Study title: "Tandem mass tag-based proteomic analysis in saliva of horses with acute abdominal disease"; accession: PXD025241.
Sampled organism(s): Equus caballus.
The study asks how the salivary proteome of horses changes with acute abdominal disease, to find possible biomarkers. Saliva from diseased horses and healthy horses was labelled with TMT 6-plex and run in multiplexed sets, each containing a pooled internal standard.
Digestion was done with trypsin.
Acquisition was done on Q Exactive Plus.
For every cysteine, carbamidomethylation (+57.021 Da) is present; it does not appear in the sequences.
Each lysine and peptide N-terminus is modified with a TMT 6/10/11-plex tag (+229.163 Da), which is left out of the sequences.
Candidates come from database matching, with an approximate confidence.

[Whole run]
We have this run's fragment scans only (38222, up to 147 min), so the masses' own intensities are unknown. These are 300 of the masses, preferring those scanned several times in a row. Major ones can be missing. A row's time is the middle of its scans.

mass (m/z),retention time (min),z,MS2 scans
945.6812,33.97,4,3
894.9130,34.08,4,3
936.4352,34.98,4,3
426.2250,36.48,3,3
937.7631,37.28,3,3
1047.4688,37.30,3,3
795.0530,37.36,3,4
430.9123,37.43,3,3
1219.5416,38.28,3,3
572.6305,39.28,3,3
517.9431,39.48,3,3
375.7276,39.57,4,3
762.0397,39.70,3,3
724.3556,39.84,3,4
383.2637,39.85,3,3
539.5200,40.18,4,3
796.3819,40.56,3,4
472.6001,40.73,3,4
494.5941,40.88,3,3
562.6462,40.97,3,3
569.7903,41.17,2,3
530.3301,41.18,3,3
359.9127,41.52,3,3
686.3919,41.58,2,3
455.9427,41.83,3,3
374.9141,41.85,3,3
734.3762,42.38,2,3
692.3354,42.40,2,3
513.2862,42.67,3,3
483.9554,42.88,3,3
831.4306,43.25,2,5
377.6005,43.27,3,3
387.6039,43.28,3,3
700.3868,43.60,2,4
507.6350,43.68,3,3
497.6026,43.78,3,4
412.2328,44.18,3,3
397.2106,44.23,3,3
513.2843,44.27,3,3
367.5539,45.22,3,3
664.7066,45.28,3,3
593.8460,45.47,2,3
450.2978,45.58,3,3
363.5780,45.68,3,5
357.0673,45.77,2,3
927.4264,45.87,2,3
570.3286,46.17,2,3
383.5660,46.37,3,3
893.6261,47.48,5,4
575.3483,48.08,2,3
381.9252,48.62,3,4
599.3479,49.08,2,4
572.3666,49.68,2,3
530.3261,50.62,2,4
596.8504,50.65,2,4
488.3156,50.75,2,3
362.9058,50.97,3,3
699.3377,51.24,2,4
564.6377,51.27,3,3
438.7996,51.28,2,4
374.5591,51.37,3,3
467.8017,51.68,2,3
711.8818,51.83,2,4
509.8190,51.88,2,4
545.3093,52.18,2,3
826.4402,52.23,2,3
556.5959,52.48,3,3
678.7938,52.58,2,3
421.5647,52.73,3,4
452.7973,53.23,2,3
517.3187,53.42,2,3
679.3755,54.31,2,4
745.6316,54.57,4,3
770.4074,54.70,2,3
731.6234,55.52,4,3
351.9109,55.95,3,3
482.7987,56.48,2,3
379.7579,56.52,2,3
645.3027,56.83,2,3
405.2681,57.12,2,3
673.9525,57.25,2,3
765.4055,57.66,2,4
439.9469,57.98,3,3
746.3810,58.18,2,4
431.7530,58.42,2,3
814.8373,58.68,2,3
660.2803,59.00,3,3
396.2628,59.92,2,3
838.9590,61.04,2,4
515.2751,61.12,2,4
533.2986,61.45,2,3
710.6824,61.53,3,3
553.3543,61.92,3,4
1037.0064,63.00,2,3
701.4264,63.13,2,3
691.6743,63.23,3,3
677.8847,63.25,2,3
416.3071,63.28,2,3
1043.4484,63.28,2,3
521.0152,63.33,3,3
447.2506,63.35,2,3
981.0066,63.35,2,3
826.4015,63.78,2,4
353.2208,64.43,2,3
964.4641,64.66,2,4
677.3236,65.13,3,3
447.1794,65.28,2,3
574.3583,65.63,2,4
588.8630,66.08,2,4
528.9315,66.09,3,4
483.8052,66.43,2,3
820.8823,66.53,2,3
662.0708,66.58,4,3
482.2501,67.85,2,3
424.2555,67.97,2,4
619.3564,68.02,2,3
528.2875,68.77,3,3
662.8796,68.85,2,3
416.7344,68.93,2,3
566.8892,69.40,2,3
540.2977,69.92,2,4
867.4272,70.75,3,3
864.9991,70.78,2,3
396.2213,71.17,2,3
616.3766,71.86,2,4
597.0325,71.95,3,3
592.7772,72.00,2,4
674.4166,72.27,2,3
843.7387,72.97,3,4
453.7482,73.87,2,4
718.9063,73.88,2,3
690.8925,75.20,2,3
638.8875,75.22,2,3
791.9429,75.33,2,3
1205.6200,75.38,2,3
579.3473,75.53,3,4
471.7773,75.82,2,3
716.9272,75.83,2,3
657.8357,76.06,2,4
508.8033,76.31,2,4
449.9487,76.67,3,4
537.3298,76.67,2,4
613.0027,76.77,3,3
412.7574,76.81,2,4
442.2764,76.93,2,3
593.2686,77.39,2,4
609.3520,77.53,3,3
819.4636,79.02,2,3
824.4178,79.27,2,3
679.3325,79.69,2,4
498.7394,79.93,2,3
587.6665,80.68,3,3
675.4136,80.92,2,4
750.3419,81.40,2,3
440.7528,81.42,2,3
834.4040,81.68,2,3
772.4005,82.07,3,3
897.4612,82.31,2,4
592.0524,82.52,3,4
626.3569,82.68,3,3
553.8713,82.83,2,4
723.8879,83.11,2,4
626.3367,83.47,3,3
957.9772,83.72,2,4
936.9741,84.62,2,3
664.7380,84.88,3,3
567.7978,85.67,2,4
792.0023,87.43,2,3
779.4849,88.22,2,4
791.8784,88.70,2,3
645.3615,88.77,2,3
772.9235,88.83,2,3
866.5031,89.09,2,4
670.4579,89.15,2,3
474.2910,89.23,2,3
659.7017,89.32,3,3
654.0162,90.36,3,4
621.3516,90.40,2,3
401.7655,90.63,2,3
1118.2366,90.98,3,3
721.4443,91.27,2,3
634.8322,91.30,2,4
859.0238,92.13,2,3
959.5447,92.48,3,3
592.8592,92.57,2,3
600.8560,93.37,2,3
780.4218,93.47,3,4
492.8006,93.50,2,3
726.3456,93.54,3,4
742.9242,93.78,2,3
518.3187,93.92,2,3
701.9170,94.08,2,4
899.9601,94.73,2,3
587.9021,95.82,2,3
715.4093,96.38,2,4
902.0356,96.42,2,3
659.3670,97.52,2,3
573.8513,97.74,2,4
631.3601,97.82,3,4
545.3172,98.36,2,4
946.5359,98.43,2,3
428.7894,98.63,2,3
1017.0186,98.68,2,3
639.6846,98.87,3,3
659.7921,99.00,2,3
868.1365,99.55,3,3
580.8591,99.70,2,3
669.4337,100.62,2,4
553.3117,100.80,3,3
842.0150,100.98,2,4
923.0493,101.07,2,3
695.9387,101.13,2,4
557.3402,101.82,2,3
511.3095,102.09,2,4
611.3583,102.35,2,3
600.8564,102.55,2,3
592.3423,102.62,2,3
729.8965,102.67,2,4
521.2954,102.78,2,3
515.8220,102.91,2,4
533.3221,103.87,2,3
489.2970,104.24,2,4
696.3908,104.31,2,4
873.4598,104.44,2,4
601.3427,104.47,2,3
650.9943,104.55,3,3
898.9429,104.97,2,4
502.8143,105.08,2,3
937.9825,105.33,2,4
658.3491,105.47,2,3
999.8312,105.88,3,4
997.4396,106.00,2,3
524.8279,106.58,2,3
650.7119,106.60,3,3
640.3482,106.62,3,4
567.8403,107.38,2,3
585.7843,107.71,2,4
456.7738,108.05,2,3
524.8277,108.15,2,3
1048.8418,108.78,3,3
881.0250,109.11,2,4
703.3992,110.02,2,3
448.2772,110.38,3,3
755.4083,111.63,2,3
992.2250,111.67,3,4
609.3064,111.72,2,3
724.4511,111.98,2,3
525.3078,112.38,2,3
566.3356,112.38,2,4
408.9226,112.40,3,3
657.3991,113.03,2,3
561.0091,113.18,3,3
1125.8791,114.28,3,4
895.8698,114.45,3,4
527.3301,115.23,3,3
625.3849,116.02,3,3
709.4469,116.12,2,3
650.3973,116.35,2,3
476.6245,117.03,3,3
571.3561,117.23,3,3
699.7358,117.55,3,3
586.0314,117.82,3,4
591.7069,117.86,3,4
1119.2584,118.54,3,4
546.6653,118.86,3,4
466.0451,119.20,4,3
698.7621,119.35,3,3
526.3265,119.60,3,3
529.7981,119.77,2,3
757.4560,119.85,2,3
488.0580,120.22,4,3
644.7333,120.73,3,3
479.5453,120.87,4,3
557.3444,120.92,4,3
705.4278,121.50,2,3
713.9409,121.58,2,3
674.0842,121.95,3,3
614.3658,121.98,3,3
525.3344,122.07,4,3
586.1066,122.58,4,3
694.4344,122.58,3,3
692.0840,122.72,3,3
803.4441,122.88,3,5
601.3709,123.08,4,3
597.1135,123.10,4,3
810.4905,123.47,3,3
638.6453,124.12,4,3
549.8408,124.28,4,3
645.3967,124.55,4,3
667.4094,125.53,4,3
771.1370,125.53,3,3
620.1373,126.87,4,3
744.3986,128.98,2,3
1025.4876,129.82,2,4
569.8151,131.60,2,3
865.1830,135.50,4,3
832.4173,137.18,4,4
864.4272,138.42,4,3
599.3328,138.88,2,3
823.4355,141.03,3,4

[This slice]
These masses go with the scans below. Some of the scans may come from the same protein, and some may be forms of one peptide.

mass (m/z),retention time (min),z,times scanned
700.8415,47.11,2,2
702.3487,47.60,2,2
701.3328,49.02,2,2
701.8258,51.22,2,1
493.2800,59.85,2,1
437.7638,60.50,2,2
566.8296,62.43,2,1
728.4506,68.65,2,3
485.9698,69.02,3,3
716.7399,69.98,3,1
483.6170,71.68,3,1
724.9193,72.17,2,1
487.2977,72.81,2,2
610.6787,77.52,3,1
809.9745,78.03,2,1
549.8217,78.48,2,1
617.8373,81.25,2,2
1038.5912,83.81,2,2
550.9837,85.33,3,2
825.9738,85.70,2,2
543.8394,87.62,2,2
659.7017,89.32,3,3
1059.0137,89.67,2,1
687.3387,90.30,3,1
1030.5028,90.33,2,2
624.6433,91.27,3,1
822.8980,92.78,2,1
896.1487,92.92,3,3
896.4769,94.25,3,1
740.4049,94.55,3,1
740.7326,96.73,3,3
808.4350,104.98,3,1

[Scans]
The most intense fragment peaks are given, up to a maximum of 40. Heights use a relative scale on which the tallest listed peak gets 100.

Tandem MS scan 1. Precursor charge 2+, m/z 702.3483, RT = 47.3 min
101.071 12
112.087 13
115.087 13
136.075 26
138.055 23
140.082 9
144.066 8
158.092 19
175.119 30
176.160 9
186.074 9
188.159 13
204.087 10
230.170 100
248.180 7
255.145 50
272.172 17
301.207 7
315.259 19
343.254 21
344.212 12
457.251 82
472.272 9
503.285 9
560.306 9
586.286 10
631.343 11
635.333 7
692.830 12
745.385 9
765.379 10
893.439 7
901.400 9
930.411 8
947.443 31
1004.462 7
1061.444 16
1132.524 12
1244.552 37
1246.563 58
Interpretation: LCGANSDGQPR, 99%
Peak assignments: immonium Q = 101.071 | immonium R-NH3 = 112.087 | y1-NH3+ = 158.092 | y1+ = 175.119 | intact tag = 230.170 | y2-NH3+ = 255.145 | y2+ = 272.172 | a1+ = 315.259 | b1+ = 343.254 | y4+ = 457.251 | b2+ = 503.285 | b3+ = 560.306 | b4+ = 631.343 | b5+ = 745.385 | b7-NH3+ = 930.411 | b7+ = 947.443 | b8+ = 1004.462 | y10+ = 1061.444 | b9+ = 1132.524

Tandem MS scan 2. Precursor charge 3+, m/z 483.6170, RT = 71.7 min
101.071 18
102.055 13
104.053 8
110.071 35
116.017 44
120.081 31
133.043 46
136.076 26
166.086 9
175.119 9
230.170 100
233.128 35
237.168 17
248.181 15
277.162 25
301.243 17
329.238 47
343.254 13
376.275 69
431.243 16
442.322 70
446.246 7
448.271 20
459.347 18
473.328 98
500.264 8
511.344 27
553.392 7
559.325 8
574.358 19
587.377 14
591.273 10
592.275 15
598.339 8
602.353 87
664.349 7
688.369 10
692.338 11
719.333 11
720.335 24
Interpretation: VLCPYNPK, 99%
Peak assignments: immonium C(cam) = 133.043 | immonium Y = 136.076 | intact tag = 230.170 | y2++ = 237.168 | a1+ = 301.243 | b1+ = 329.238 | y1+ = 376.275 | b2+ = 442.322 | y2+ = 473.328 | a3+ = 574.358 | y3+ = 587.377 | b3+ = 602.353

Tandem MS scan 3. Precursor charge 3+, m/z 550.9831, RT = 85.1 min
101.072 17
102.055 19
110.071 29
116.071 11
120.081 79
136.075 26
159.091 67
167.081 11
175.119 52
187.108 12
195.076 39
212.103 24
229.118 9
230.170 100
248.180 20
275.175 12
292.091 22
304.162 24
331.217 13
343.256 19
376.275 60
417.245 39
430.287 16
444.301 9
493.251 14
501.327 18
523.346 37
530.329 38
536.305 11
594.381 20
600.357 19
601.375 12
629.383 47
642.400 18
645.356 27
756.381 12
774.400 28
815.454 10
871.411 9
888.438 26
Interpretation: TLGQWNQAFK, 99%
Peak assignments: immonium Q = 101.072 | immonium F = 120.081 | immonium W = 159.091 | intact tag = 230.170 | b1+ = 331.217 | y1+ = 376.275 | b2+ = 444.301 | b3+ = 501.327 | y2+ = 523.346 | y3+ = 594.381 | b4+ = 629.383 | b5+ = 815.454

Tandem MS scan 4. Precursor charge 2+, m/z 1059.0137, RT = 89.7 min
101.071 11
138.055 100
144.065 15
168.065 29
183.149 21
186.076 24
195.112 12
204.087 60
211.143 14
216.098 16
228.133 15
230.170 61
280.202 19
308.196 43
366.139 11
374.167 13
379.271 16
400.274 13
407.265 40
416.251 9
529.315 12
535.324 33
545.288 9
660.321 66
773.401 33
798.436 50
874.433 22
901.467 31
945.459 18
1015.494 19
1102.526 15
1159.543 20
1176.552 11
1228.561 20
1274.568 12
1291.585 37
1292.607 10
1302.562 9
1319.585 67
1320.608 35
Interpretation: WEDIQNSGCPPLVQSTG, 99%
Peak assignments: immonium Q = 101.071 | intact tag = 230.170 | int PPL = 308.196 | y4-H2O+ = 374.167 | int PPLV = 407.265 | b1+ = 416.251 | int PPLVQ = 535.324 | b2+ = 545.288 | b3+ = 660.321 | b4+ = 773.401 | y8+ = 798.436 | b5+ = 901.467 | b6+ = 1015.494 | b7+ = 1102.526 | b8+ = 1159.543 | a9+ = 1291.585 | b9-NH3+ = 1302.562 | b9+ = 1319.585

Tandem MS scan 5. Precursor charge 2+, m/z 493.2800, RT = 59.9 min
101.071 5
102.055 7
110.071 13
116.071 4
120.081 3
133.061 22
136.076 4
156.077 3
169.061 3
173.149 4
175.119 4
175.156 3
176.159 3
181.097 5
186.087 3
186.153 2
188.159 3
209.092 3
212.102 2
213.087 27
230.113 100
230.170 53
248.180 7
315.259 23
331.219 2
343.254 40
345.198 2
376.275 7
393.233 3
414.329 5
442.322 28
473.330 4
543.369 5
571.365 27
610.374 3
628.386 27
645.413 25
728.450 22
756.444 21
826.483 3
Interpretation: IVEGQPN, 99%
Peak assignments: immonium Q = 101.071 | immonium E = 102.055 | y1+ = 133.061 | int GQ = 186.087 | y2-H2O+ = 212.102 | y2-NH3+ = 213.087 | y2+ = 230.113 | intact tag = 230.170 | a1+ = 315.259 | b1+ = 343.254 | a2+ = 414.329 | b2+ = 442.322 | a3+ = 543.369 | b3+ = 571.365 | b4-H2O+ = 610.374 | b4+ = 628.386 | a5+ = 728.450 | b5+ = 756.444

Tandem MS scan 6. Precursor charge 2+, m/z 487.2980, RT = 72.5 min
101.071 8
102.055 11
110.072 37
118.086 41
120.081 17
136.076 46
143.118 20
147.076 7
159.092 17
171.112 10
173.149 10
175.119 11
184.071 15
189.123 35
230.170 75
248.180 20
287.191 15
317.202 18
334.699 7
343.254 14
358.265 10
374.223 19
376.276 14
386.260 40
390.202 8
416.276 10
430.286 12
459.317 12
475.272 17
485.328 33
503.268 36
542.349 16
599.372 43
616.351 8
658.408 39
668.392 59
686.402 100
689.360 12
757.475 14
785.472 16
Interpretation: GVVGGSVAV, 99%
Peak assignments: y1+ = 118.086 | y2-H2O+ = 171.112 | y2+ = 189.123 | intact tag = 230.170 | b1+ = 287.191 | a2+ = 358.265 | b2+ = 386.260 | b3+ = 485.328 | b4+ = 542.349 | b5+ = 599.372 | a6+ = 658.408 | b6-H2O+ = 668.392 | b6+ = 686.402 | a7+ = 757.475 | b7+ = 785.472

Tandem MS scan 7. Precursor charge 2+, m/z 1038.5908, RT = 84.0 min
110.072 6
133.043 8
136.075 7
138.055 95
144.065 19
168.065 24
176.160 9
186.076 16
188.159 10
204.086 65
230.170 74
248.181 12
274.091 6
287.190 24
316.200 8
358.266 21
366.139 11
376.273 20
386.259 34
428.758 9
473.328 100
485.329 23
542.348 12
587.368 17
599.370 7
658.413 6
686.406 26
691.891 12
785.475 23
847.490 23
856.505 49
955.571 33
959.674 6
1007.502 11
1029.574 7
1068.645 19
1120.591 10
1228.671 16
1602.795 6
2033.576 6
Interpretation: GVVGGSVAVLCPYNPK picked at isotope +1, 99%
Peak assignments: immonium C(cam) = 133.043 | immonium Y = 136.075 | intact tag = 230.170 | b1+ = 287.190 | a2+ = 358.266 | y1+ = 376.273 | b2+ = 386.259 | y2+ = 473.328 | b3+ = 485.329 | b4+ = 542.348 | y3+ = 587.368 | b5+ = 599.370 | b6+ = 686.406 | b7+ = 785.475 | y5+ = 847.490 | b8+ = 856.505 | b9+ = 955.571 | y6+ = 1007.502 | precursor-NH3++ = 1029.574 | b10+ = 1068.645 | y7+ = 1120.591 | b11+ = 1228.671

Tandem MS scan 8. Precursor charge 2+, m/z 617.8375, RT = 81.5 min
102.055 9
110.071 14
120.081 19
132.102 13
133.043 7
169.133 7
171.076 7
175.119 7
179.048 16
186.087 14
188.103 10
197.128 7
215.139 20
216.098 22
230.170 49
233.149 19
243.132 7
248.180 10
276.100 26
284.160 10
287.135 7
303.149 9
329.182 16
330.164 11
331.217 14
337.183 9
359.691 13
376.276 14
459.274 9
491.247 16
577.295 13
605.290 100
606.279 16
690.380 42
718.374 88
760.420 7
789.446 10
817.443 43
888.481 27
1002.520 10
Interpretation: TCNLVANTL, 99%
Peak assignments: y1+ = 132.102 | immonium C(cam) = 133.043 | int AN = 186.087 | int NT-CO = 188.103 | y2-H2O+ = 215.139 | int NT = 216.098 | intact tag = 230.170 | y2+ = 233.149 | int ANT = 287.135 | y3-H2O+ = 329.182 | y3-NH3+ = 330.164 | b1+ = 331.217 | b2+ = 491.247 | a3+ = 577.295 | b3+ = 605.290 | a4+ = 690.380 | b4+ = 718.374 | a5+ = 789.446 | b5+ = 817.443 | b6+ = 888.481 | b7+ = 1002.520

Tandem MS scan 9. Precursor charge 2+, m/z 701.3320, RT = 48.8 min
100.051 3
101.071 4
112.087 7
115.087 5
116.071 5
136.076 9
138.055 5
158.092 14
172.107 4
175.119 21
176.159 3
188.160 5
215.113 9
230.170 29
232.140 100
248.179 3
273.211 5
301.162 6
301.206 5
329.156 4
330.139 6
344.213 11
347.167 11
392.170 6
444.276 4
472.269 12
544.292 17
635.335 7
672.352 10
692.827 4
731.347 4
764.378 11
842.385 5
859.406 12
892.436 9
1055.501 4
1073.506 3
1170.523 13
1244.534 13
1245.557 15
Interpretation: NQYEQYN(deam)GR, 99%
Peak assignments: immonium Q = 101.071 | immonium R-NH3 = 112.087 | immonium Y = 136.076 | y1-NH3+ = 158.092 | y1+ = 175.119 | y2-NH3+ = 215.113 | intact tag = 230.170 | y2+ = 232.140 | y3-H2O+ = 329.156 | y3-NH3+ = 330.139 | b1+ = 344.213 | y3+ = 347.167 | a2+ = 444.276 | b2+ = 472.269 | b3+ = 635.335 | b4+ = 764.378 | b5+ = 892.436 | b6+ = 1055.501 | b7+ = 1170.523

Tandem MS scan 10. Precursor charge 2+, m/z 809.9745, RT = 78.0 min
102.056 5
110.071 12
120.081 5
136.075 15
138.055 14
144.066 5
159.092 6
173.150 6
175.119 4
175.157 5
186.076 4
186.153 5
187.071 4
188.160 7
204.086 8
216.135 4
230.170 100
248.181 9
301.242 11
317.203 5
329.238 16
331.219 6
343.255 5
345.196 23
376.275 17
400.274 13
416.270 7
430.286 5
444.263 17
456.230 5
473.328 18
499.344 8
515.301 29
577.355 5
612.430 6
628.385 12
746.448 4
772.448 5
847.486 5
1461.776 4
Against scan 2, the neutral mass is about 170.11 Da heavier. Recurring here: that scan's b1+, y1+ and y2+. Shifted by that mass: that scan's b2+ to 612.430 (b4+ here).
Interpretation: VAVLCPYNPK, 99%
Peak assignments: immonium Y = 136.075 | intact tag = 230.170 | a1+ = 301.242 | b1+ = 329.238 | y1+ = 376.275 | b2+ = 400.274 | y2+ = 473.328 | b3+ = 499.344 | b4+ = 612.430 | y5+ = 847.486

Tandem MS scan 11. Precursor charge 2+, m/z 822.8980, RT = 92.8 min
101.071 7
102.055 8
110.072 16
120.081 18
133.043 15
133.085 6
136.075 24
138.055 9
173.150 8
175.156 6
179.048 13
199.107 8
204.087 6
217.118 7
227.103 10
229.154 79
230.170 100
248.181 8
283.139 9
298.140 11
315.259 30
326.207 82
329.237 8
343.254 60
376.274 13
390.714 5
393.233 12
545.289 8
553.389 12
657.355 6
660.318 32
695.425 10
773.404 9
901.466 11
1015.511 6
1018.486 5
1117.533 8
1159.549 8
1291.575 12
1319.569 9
Against scan 4, this peptide measures about 472.23 Da lighter. Shared peaks include scan 4's b2+, b3+, b4+, b5+, b6+, b8+ and b9+. Moved by the same mass: that scan's y8+ to 326.207 (y3+ here).
Interpretation: WEDIQNSGCPPL, 99%
Peak assignments: immonium Q = 101.071 | immonium E = 102.055 | immonium C(cam) = 133.043 | y2+ = 229.154 | intact tag = 230.170 | y3+ = 326.207 | b2+ = 545.289 | b3+ = 660.318 | b4+ = 773.404 | b5+ = 901.466 | b6+ = 1015.511 | b8+ = 1159.549 | b9+ = 1319.569

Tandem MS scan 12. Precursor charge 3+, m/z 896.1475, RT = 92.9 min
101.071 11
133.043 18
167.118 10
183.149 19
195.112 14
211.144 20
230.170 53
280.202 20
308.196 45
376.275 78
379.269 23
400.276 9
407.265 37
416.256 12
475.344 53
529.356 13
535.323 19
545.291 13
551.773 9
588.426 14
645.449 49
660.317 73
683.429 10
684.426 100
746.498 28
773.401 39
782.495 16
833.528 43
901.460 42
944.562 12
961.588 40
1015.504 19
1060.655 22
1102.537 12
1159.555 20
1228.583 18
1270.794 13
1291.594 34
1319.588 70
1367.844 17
Compared with scan 4, this peptide measures about 569.41 Da heavier. The peaks in common include scan 4's b2+, b3+, b4+, b5+, b6+, b7+, b8+ and b9+. Shifted by that mass: that scan's y8+ to 1367.844 (y11+ here).
Interpretation: WEDIQNSGCPPLVQSTGLVK, 99%
Peak assignments: immonium Q = 101.071 | immonium C(cam) = 133.043 | int PP-CO = 167.118 | int PL-CO = 183.149 | int PP = 195.112 | int PL = 211.144 | intact tag = 230.170 | int PPL = 308.196 | y1+ = 376.275 | int PPLV = 407.265 | y2+ = 475.344 | int PPLVQ = 535.323 | b2+ = 545.291 | y3+ = 588.426 | y4+ = 645.449 | b3+ = 660.317 | y11++ = 684.426 | y5+ = 746.498 | b4+ = 773.401 | y6+ = 833.528 | b5+ = 901.460 | y7-NH3+ = 944.562 | y7+ = 961.588 | b6+ = 1015.504 | y8+ = 1060.655 | b7+ = 1102.537 | b8+ = 1159.555 | y10+ = 1270.794 | a9+ = 1291.594 | b9+ = 1319.588 | y11+ = 1367.844

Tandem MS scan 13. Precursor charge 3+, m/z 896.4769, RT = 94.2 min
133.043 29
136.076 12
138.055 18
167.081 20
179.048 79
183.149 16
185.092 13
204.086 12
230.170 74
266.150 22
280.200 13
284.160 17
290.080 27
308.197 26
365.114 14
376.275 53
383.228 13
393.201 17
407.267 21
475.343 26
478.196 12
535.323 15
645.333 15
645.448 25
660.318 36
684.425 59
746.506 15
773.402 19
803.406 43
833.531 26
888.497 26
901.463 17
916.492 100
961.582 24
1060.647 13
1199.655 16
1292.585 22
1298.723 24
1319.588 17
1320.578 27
Against scan 12, this peptide measures about 0.99 Da heavier. Recurring here: that scan's y1+, y2+, y4+, y5+, y6+, y7+, y8+ and y11++. Shifted by that mass: scan 12's b9+ to 1320.578.
Interpretation: WEDIQN(deam)SGCPPLVQSTGLVK, 85%; alternatively WEDIQNSGCPPLVQSTGLVK picked at isotope +1, 10%
Either deamidation, or the instrument picked a heavier isotope.
Peak assignments for the leading candidate: immonium C(cam) = 133.043 | intact tag = 230.170 | int PPL = 308.197 | y1+ = 376.275 | int PPLV = 407.267 | y2+ = 475.343 | int PPLVQ = 535.323 | y4+ = 645.448 | b3+ = 660.318 | y11++ = 684.425 | y5+ = 746.506 | b4+ = 773.402 | y6+ = 833.531 | b5+ = 901.463 | y7+ = 961.582 | y8+ = 1060.647 | b9+ = 1320.578

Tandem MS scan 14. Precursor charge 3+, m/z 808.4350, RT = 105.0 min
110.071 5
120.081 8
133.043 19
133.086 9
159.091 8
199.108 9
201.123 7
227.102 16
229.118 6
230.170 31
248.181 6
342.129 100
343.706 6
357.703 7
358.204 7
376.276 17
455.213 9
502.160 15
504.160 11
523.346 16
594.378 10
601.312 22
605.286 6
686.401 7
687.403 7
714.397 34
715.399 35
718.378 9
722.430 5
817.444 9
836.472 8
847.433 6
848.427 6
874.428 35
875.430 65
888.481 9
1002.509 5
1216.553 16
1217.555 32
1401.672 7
Against scan 3, the neutral mass is about 772.36 Da heavier. The peaks in common include that scan's y1+, y2+ and y3+.
Interpretation: TCNLVANTLGQWNQAFK, 99%
Peak assignments: immonium F = 120.081 | immonium C(cam) = 133.043 | immonium W = 159.091 | intact tag = 230.170 | y1+ = 376.276 | y2+ = 523.346 | y3+ = 594.378 | b3+ = 605.286 | b4+ = 718.378 | y4+ = 722.430 | b5+ = 817.444 | y5+ = 836.472 | b6+ = 888.481 | b7+ = 1002.509

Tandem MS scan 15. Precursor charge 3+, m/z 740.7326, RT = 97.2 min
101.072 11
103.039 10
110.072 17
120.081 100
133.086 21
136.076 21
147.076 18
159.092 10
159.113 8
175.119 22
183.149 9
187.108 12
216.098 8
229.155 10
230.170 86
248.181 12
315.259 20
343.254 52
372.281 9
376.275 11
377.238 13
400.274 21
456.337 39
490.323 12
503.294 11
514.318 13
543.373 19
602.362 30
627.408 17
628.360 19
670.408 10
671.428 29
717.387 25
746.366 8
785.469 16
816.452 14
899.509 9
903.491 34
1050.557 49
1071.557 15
Interpretation: ILSQNNN(deam)GVFSVDVTNLR, 95%
Peak assignments: immonium Q = 101.072 | immonium F = 120.081 | int SV-CO = 159.113 | y1+ = 175.119 | int SV = 187.108 | int SQ = 216.098 | intact tag = 230.170 | a1+ = 315.259 | b1+ = 343.254 | b2+ = 456.337 | y4+ = 503.294 | b3+ = 543.373 | y5+ = 602.362 | b4+ = 671.428 | y6+ = 717.387 | b5+ = 785.469 | y7+ = 816.452 | b6+ = 899.509 | y8+ = 903.491 | y9+ = 1050.557 | b8+ = 1071.557

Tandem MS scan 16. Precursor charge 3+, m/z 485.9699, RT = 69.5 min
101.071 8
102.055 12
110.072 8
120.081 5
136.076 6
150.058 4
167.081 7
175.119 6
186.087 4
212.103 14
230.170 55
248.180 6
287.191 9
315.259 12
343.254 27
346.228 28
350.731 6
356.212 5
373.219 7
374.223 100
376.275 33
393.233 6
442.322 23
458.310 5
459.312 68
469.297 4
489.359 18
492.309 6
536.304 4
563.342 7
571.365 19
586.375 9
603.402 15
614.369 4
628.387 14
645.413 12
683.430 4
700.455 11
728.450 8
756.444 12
Compared with scan 5, this peptide measures about 470.34 Da heavier. The peaks in common include scan 5's b1+, b2+, b3+, b4+ and b5+. Shifted by that mass: that scan's y1+ to 603.402 (y3+ here), y2+ to 700.455 (y4+ here).
Interpretation: IVEGQPNLK, 99%
Peak assignments: immonium Q = 101.071 | immonium E = 102.055 | intact tag = 230.170 | a1+ = 315.259 | b1+ = 343.254 | y4++ = 350.731 | y1+ = 376.275 | b2+ = 442.322 | y2+ = 489.359 | b3+ = 571.365 | y3-NH3+ = 586.375 | y3+ = 603.402 | b4+ = 628.387 | y4-NH3+ = 683.430 | y4+ = 700.455 | precursor++ = 728.450 | b5+ = 756.444

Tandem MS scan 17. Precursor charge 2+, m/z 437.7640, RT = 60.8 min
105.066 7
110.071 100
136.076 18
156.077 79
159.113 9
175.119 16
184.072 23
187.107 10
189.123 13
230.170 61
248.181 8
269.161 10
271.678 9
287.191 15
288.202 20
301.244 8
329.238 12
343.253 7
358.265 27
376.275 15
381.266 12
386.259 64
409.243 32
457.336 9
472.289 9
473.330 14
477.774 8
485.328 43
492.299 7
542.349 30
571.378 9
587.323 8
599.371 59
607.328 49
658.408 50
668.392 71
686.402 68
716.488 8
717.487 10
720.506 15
Compared with scan 6, this peptide measures about 99.07 Da lighter. Recurring here: scan 6's b1+, b2+, b3+, b4+, b5+ and b6+.
Interpretation: GVVGGSVA, 99%
Peak assignments: y2+ = 189.123 | intact tag = 230.170 | b1+ = 287.191 | a2+ = 358.265 | b2+ = 386.259 | a3+ = 457.336 | b3+ = 485.328 | b4+ = 542.349 | a5+ = 571.378 | b5+ = 599.371 | a6+ = 658.408 | b6-H2O+ = 668.392 | b6+ = 686.402

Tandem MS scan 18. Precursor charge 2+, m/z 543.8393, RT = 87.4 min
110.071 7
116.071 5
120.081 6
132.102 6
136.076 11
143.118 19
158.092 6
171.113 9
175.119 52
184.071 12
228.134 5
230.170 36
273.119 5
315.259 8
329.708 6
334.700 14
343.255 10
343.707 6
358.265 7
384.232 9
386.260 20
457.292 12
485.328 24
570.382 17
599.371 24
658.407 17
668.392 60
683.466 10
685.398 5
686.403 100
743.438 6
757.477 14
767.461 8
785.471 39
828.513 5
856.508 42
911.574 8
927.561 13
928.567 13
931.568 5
Compared with scan 6, the neutral mass is about 113.08 Da heavier. Shared peaks include that scan's b2+, b3+, b5+, b6+ and b7+.
Interpretation: GVVGGSVAVL, 99%
Peak assignments: y1+ = 132.102 | int VA-CO = 143.118 | int VA = 171.113 | intact tag = 230.170 | a2+ = 358.265 | b2+ = 386.260 | b3+ = 485.328 | b5+ = 599.371 | a6+ = 658.407 | b6-H2O+ = 668.392 | b6+ = 686.403 | a7+ = 757.477 | b7-H2O+ = 767.461 | b7+ = 785.471 | a8+ = 828.513 | b8+ = 856.508

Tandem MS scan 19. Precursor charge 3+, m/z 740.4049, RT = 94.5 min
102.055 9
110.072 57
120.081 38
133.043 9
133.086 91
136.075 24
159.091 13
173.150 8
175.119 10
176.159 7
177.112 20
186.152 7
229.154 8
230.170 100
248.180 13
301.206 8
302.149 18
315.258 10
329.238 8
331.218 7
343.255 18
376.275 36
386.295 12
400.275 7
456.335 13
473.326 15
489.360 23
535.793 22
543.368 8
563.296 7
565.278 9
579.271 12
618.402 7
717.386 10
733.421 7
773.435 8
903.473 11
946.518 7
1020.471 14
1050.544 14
Compared with scan 15, this peptide measures about 0.98 Da lighter. The peaks in common include that scan's b1+, b2+, b3+, y1+, y6+, y8+ and y9+.
Interpretation: ILSQNNNGVFSVDVTNLR, 90%
Peak assignments: immonium F = 120.081 | y1+ = 175.119 | intact tag = 230.170 | a1+ = 315.258 | b1+ = 343.255 | b2+ = 456.335 | b3+ = 543.368 | y6+ = 717.386 | y8+ = 903.473 | y9+ = 1050.544

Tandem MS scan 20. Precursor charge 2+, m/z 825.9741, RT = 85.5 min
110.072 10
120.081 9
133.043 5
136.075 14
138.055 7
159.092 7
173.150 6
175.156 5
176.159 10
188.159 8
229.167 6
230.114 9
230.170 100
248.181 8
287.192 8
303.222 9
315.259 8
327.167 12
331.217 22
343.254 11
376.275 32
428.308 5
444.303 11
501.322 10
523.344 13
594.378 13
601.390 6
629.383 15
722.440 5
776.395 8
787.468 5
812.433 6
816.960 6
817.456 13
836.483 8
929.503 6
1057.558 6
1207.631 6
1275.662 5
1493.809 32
The same neutral mass as scan 3, at another charge and at about the same time. The peaks in common include scan 3's b1+, b2+, b3+, b4+, y1+, y2+ and y3+.
Interpretation: TLGQWNQAFK, 99%
Peak assignments: immonium F = 120.081 | immonium W = 159.092 | intact tag = 230.170 | a1+ = 303.222 | b1+ = 331.217 | y1+ = 376.275 | b2+ = 444.303 | b3+ = 501.322 | y2+ = 523.344 | y3+ = 594.378 | a4+ = 601.390 | b4+ = 629.383 | y4+ = 722.440 | precursor-H2O++ = 816.960 | precursor-NH3++ = 817.456 | y5+ = 836.483 | b6+ = 929.503 | b7+ = 1057.558 | y8+ = 1207.631 | b9+ = 1275.662

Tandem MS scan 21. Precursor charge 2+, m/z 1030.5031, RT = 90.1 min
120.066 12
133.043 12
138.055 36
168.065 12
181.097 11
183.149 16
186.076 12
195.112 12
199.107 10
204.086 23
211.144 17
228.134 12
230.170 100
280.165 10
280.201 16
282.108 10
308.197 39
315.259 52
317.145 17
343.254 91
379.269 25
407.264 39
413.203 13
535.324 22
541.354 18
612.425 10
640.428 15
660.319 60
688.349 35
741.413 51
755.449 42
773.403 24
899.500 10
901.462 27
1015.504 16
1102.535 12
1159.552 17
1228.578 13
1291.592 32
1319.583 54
Compared with scan 4, this peptide measures about 57.02 Da lighter. The peaks in common include scan 4's b3+, b4+, b5+, b6+, b7+, b8+ and b9+. Shifted by that mass: scan 4's y8+ to 741.413 (y7+ here).
Interpretation: WEDIQNSGCPPLVQST, 99%
Peak assignments: y1+ = 120.066 | immonium C(cam) = 133.043 | intact tag = 230.170 | int PPL = 308.197 | y3-H2O+ = 317.145 | int PPLV = 407.264 | int PPLVQ = 535.324 | b3+ = 660.319 | y7+ = 741.413 | b4+ = 773.403 | b5+ = 901.462 | b6+ = 1015.504 | b7+ = 1102.535 | b8+ = 1159.552 | a9+ = 1291.592 | b9+ = 1319.583

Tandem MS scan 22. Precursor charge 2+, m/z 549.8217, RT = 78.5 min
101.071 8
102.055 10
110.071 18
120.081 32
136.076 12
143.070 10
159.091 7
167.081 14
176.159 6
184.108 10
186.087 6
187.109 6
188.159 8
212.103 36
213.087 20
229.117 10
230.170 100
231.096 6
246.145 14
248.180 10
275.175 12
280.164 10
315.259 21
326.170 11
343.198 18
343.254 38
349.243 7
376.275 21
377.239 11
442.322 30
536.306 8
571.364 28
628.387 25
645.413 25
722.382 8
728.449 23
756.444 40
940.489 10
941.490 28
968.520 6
Against scan 5, this peptide measures about 113.08 Da heavier. Shared peaks include that scan's b1+, b2+, b3+, b4+ and b5+. Moved by the same mass: scan 5's y1+ to 246.145 (y2+ here), y2+ to 343.198 (y3+ here).
Interpretation: IVEGQPNL, 99%
Peak assignments: immonium Q = 101.071 | immonium E = 102.055 | y2-NH3+ = 229.117 | intact tag = 230.170 | y2+ = 246.145 | a1+ = 315.259 | y3-NH3+ = 326.170 | y3+ = 343.198 | b1+ = 343.254 | b2+ = 442.322 | b3+ = 571.364 | b4+ = 628.387 | a5+ = 728.449 | b5+ = 756.444

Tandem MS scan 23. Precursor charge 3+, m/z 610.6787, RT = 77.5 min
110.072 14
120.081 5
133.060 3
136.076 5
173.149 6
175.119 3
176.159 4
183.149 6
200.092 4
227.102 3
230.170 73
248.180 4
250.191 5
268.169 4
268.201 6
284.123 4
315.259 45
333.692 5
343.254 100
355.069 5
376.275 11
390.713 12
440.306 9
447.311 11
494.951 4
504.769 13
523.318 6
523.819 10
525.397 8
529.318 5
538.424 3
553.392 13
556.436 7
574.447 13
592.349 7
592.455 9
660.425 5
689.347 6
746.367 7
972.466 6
Interpretation: DCALGPEVVNVAK, 85%
Peak assignments: intact tag = 230.170 | y1+ = 376.275 | y2+ = 447.311 | y4+ = 660.425 | b4+ = 689.347 | b5+ = 746.367 | b7+ = 972.466

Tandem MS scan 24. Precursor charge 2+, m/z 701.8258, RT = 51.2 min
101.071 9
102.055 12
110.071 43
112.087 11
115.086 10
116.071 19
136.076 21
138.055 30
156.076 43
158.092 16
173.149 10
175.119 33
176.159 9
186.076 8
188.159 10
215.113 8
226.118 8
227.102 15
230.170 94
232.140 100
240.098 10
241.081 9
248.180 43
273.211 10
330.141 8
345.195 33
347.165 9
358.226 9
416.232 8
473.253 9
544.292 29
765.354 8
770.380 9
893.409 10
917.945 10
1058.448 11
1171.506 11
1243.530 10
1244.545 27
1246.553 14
Against scan 9, the neutral mass is about 0.99 Da heavier. The peaks in common include that scan's y1+, y2+ and y3+. Moved by the same mass: scan 9's b1+ to 345.195, b2+ to 473.253, b4+ to 765.354, b5+ to 893.409, b7+ to 1171.506.
Interpretation: N(deam)QYEQYN(deam)GR, 99%
Peak assignments: immonium Q = 101.071 | immonium E = 102.055 | immonium R-NH3 = 112.087 | immonium Y = 136.076 | y1-NH3+ = 158.092 | y1+ = 175.119 | y2-NH3+ = 215.113 | intact tag = 230.170 | y2+ = 232.140 | y3-NH3+ = 330.141 | b1+ = 345.195 | y3+ = 347.165 | b2+ = 473.253 | b4+ = 765.354 | b5+ = 893.409 | y8+ = 1058.448 | b7+ = 1171.506

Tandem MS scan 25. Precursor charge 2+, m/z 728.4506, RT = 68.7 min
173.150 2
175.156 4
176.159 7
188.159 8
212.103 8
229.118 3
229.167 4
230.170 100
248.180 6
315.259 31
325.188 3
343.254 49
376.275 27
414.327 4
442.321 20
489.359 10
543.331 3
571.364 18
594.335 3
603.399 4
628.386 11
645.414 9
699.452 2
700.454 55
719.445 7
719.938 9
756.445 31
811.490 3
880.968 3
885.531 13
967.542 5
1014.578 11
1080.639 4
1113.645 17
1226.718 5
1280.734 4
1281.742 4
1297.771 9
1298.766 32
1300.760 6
The same neutral mass as scan 16, in a different charge state. The peaks in common include that scan's b2+, b3+, b4+, b5+, y1+, y2+, y3+ and y4+.
Interpretation: IVEGQPNLK, 99%
Peak assignments: int PN = 212.103 | int VE = 229.118 | intact tag = 230.170 | a1+ = 315.259 | int PNL = 325.188 | b1+ = 343.254 | y1+ = 376.275 | a2+ = 414.327 | b2+ = 442.321 | y2+ = 489.359 | b3+ = 571.364 | y3+ = 603.399 | b4+ = 628.386 | y4+ = 700.454 | precursor-H2O++ = 719.445 | precursor-NH3++ = 719.938 | b5+ = 756.445 | y5-NH3+ = 811.490 | y6+ = 885.531 | b7+ = 967.542 | y7+ = 1014.578 | y8+ = 1113.645

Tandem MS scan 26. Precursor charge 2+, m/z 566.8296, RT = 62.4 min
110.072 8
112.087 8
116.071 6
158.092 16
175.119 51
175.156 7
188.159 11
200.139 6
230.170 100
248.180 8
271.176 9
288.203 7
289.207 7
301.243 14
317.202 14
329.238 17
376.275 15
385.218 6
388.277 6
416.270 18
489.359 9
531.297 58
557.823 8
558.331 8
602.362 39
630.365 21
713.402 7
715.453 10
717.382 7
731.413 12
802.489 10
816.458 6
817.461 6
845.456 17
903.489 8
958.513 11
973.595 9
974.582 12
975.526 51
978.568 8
Relative to scan 15, the neutral mass is about 1087.53 Da lighter. Recurring here: scan 15's y1+, y5+, y6+ and y7+.
Interpretation: SVDVTNLR, 99%
Peak assignments: immonium R-NH3 = 112.087 | y1-NH3+ = 158.092 | y1+ = 175.119 | intact tag = 230.170 | y2-NH3+ = 271.176 | y2+ = 288.203 | a1+ = 289.207 | b1+ = 317.202 | y3-NH3+ = 385.218 | a2+ = 388.277 | b2+ = 416.270 | b3+ = 531.297 | precursor-H2O++ = 557.823 | y5+ = 602.362 | b4+ = 630.365 | b5-H2O+ = 713.402 | y6+ = 717.382 | b5+ = 731.413 | y7+ = 816.458 | a6+ = 817.461 | b6+ = 845.456

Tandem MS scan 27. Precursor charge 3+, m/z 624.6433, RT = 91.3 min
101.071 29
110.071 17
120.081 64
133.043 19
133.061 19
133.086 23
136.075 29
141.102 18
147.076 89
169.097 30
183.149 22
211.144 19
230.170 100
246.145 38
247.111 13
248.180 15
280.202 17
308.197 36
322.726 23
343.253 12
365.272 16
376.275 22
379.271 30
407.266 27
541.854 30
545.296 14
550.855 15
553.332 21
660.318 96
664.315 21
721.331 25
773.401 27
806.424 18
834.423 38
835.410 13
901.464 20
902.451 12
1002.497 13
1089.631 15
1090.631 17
Relative to scan 21, the neutral mass is about 188.08 Da lighter. The peaks in common include that scan's b3+, b4+ and b5+. Moved by the same mass: that scan's y7+ to 553.332 (y5+ here).
Interpretation: WEDIQNSGCPPLVQ, 99%
Peak assignments: immonium Q = 101.071 | immonium C(cam) = 133.043 | y1+ = 147.076 | intact tag = 230.170 | y2+ = 246.145 | int PPL = 308.197 | int PPLV = 407.266 | b2+ = 545.296 | y5+ = 553.332 | b3+ = 660.318 | b4+ = 773.401 | b5+ = 901.464

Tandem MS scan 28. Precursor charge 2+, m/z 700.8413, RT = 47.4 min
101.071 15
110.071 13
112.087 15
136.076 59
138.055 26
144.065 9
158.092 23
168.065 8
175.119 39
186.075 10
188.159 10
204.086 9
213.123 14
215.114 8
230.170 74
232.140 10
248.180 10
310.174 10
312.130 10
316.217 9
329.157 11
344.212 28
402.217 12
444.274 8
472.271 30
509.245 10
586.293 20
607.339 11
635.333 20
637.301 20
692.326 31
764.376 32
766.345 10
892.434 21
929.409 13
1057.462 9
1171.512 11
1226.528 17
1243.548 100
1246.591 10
Against scan 9, this peptide measures about 0.98 Da lighter. Shared peaks include scan 9's b1+, b2+, b3+, b4+, b5+, y1+ and y2+.
Interpretation: NQYEQYNGR, 99%
Peak assignments: immonium Q = 101.071 | immonium R-NH3 = 112.087 | immonium Y = 136.076 | y1-NH3+ = 158.092 | y1+ = 175.119 | y2-NH3+ = 215.114 | intact tag = 230.170 | y2+ = 232.140 | a1+ = 316.217 | y3-NH3+ = 329.157 | b1+ = 344.212 | a2+ = 444.274 | b2+ = 472.271 | y4+ = 509.245 | a3+ = 607.339 | b3+ = 635.333 | y5+ = 637.301 | precursor-NH3++ = 692.326 | b4+ = 764.376 | y6+ = 766.345 | b5+ = 892.434 | y7+ = 929.409 | y8+ = 1057.462

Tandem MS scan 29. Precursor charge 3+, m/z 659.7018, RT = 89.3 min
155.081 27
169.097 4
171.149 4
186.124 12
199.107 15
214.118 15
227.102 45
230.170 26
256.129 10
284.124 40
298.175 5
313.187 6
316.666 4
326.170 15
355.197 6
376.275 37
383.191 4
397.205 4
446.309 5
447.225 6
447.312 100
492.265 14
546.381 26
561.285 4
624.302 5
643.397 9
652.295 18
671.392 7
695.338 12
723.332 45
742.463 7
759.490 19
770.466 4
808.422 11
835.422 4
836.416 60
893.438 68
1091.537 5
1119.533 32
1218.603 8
Relative to scan 23, the neutral mass is about 147.07 Da heavier. Shared peaks include that scan's y1+ and y2+. Shifted by that mass: scan 23's b4+ to 836.416 (b5+ here), b5+ to 893.438 (b6+ here), b7+ to 1119.533 (b8+ here).
Interpretation: FDCALGPEVVNVAK, 99%
Peak assignments: int GP = 155.081 | int VN-CO = 186.124 | int PE-CO = 199.107 | int VN = 214.118 | int PE = 227.102 | intact tag = 230.170 | int GPE = 284.124 | int VVN = 313.187 | int PEV = 326.170 | y1+ = 376.275 | int GPEV = 383.191 | int LGPE = 397.205 | y2+ = 447.312 | b2+ = 492.265 | y3+ = 546.381 | a3+ = 624.302 | y4-NH3+ = 643.397 | b3+ = 652.295 | a4+ = 695.338 | b4+ = 723.332 | y5-NH3+ = 742.463 | y5+ = 759.490 | a5+ = 808.422 | b5+ = 836.416 | b6+ = 893.438 | a8+ = 1091.537 | b8+ = 1119.533 | b9+ = 1218.603

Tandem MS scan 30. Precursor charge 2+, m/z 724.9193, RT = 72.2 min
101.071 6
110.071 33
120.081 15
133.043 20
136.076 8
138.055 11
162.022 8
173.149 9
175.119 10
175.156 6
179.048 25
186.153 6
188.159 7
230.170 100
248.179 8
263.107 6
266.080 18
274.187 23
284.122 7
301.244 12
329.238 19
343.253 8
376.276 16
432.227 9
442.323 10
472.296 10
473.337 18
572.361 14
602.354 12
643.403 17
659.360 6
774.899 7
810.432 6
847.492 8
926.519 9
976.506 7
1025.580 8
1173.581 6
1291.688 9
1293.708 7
Same neutral mass as scan 2, in a different charge state and at about the same time. The peaks in common include that scan's b1+, b2+, b3+, y1+ and y2+.
Interpretation: VLCPYNPK, 99%
Peak assignments: immonium C(cam) = 133.043 | immonium Y = 136.076 | intact tag = 230.170 | a1+ = 301.244 | b1+ = 329.238 | y1+ = 376.276 | b2+ = 442.323 | y2+ = 473.337 | b3+ = 602.354 | y5+ = 847.492 | b6+ = 976.506

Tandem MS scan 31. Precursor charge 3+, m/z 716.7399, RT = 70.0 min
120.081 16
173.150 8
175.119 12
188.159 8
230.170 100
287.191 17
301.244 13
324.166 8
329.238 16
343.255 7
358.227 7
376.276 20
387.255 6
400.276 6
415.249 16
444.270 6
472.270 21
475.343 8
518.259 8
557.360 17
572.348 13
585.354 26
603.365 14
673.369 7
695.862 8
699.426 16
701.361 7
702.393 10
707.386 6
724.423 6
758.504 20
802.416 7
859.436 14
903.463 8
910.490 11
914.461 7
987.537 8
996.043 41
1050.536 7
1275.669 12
Interpretation: VNEETTFPSRPSVVK, 99%
Peak assignments: immonium F = 120.081 | intact tag = 230.170 | a1+ = 301.244 | b1+ = 329.238 | y1+ = 376.276 | y2+ = 475.343 | a4+ = 673.369 | b10++ = 695.862 | b4+ = 701.361 | y11++ = 724.423 | y5+ = 758.504 | b5+ = 802.416 | b6+ = 903.463 | y14++ = 910.490 | b7+ = 1050.536

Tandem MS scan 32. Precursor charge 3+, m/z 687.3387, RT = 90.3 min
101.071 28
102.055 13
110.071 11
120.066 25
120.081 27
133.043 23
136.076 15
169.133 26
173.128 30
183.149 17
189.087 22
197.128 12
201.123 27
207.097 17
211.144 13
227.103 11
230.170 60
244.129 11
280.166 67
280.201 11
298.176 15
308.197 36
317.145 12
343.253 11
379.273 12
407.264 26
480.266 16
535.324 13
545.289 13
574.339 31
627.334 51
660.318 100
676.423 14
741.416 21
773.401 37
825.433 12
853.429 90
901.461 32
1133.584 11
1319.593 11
Same neutral mass as scan 21, in a different charge state and at about the same time. Recurring here: that scan's b3+, b4+, b5+, b9+, y1+ and y7+.
Interpretation: WEDIQNSGCPPLVQST, 90%
Peak assignments: immonium Q = 101.071 | y1-H2O+ = 102.055 | y1+ = 120.066 | immonium C(cam) = 133.043 | y2-H2O+ = 189.087 | y2+ = 207.097 | intact tag = 230.170 | int PPL = 308.197 | y3-H2O+ = 317.145 | int PPLV = 407.264 | int PPLVQ = 535.324 | b2+ = 545.289 | y6-NH3+ = 627.334 | b3+ = 660.318 | y7+ = 741.416 | b4+ = 773.401 | b5+ = 901.461 | b9+ = 1319.593

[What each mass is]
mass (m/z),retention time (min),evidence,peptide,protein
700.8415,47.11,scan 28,NQYEQYNGR,PIGR
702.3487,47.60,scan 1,LCGANSDGQPR,PIGR
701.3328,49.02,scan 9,NQYEQYN(deam)GR,PIGR
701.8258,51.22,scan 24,N(deam)QYEQYN(deam)GR,PIGR
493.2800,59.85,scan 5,IVEGQPN,PIGR
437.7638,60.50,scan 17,GVVGGSVA,PIGR
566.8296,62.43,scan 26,SVDVTNLR,PIGR
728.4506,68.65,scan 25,IVEGQPNLK,PIGR
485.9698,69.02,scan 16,IVEGQPNLK,PIGR
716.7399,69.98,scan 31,VNEETTFPSRPSVVK,PIGR
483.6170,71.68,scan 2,VLCPYNPK,PIGR
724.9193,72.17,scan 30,VLCPYNPK,PIGR
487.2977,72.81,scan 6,GVVGGSVAV,PIGR
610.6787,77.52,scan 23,DCALGPEVVNVAK,PIGR
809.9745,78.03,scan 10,VAVLCPYNPK,PIGR
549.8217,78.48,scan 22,IVEGQPNL,PIGR
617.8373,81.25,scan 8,TCNLVANTL,PIGR
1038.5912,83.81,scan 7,GVVGGSVAVLCPYNPK picked at isotope +1,PIGR
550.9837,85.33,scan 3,TLGQWNQAFK,PIGR
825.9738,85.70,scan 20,TLGQWNQAFK,PIGR
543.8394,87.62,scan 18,GVVGGSVAVL,PIGR
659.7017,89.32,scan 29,FDCALGPEVVNVAK,PIGR
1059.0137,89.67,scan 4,WEDIQNSGCPPLVQSTG,PIGR
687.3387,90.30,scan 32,WEDIQNSGCPPLVQST,PIGR
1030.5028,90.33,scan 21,WEDIQNSGCPPLVQST,PIGR
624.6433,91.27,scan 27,WEDIQNSGCPPLVQ,PIGR
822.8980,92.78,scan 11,WEDIQNSGCPPL,PIGR
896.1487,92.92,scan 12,WEDIQNSGCPPLVQSTGLVK,PIGR
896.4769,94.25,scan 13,WEDIQN(deam)SGCPPLVQSTGLVK,PIGR
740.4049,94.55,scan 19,ILSQNNNGVFSVDVTNLR,PIGR
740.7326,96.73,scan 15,ILSQNNN(deam)GVFSVDVTNLR,PIGR
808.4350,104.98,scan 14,TCNLVANTLGQWNQAFK,PIGR

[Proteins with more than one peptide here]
- Scans 1, 2, 3, 4, 5, 6, 7, 8, 9, 10, 11, 12, 13, 14, 15, 16, 17, 18, 19, 20, 21, 22, 23, 24, 25, 26, 27, 28, 29, 30, 31 and 32: 24 peptides of Polymeric immunoglobulin receptor (PIGR, A0A9L0T780). These scans cover residues 356-369, 379-395, 398-415, 423-433, 445-475, 486-514 and 559-567 of its 862 residues.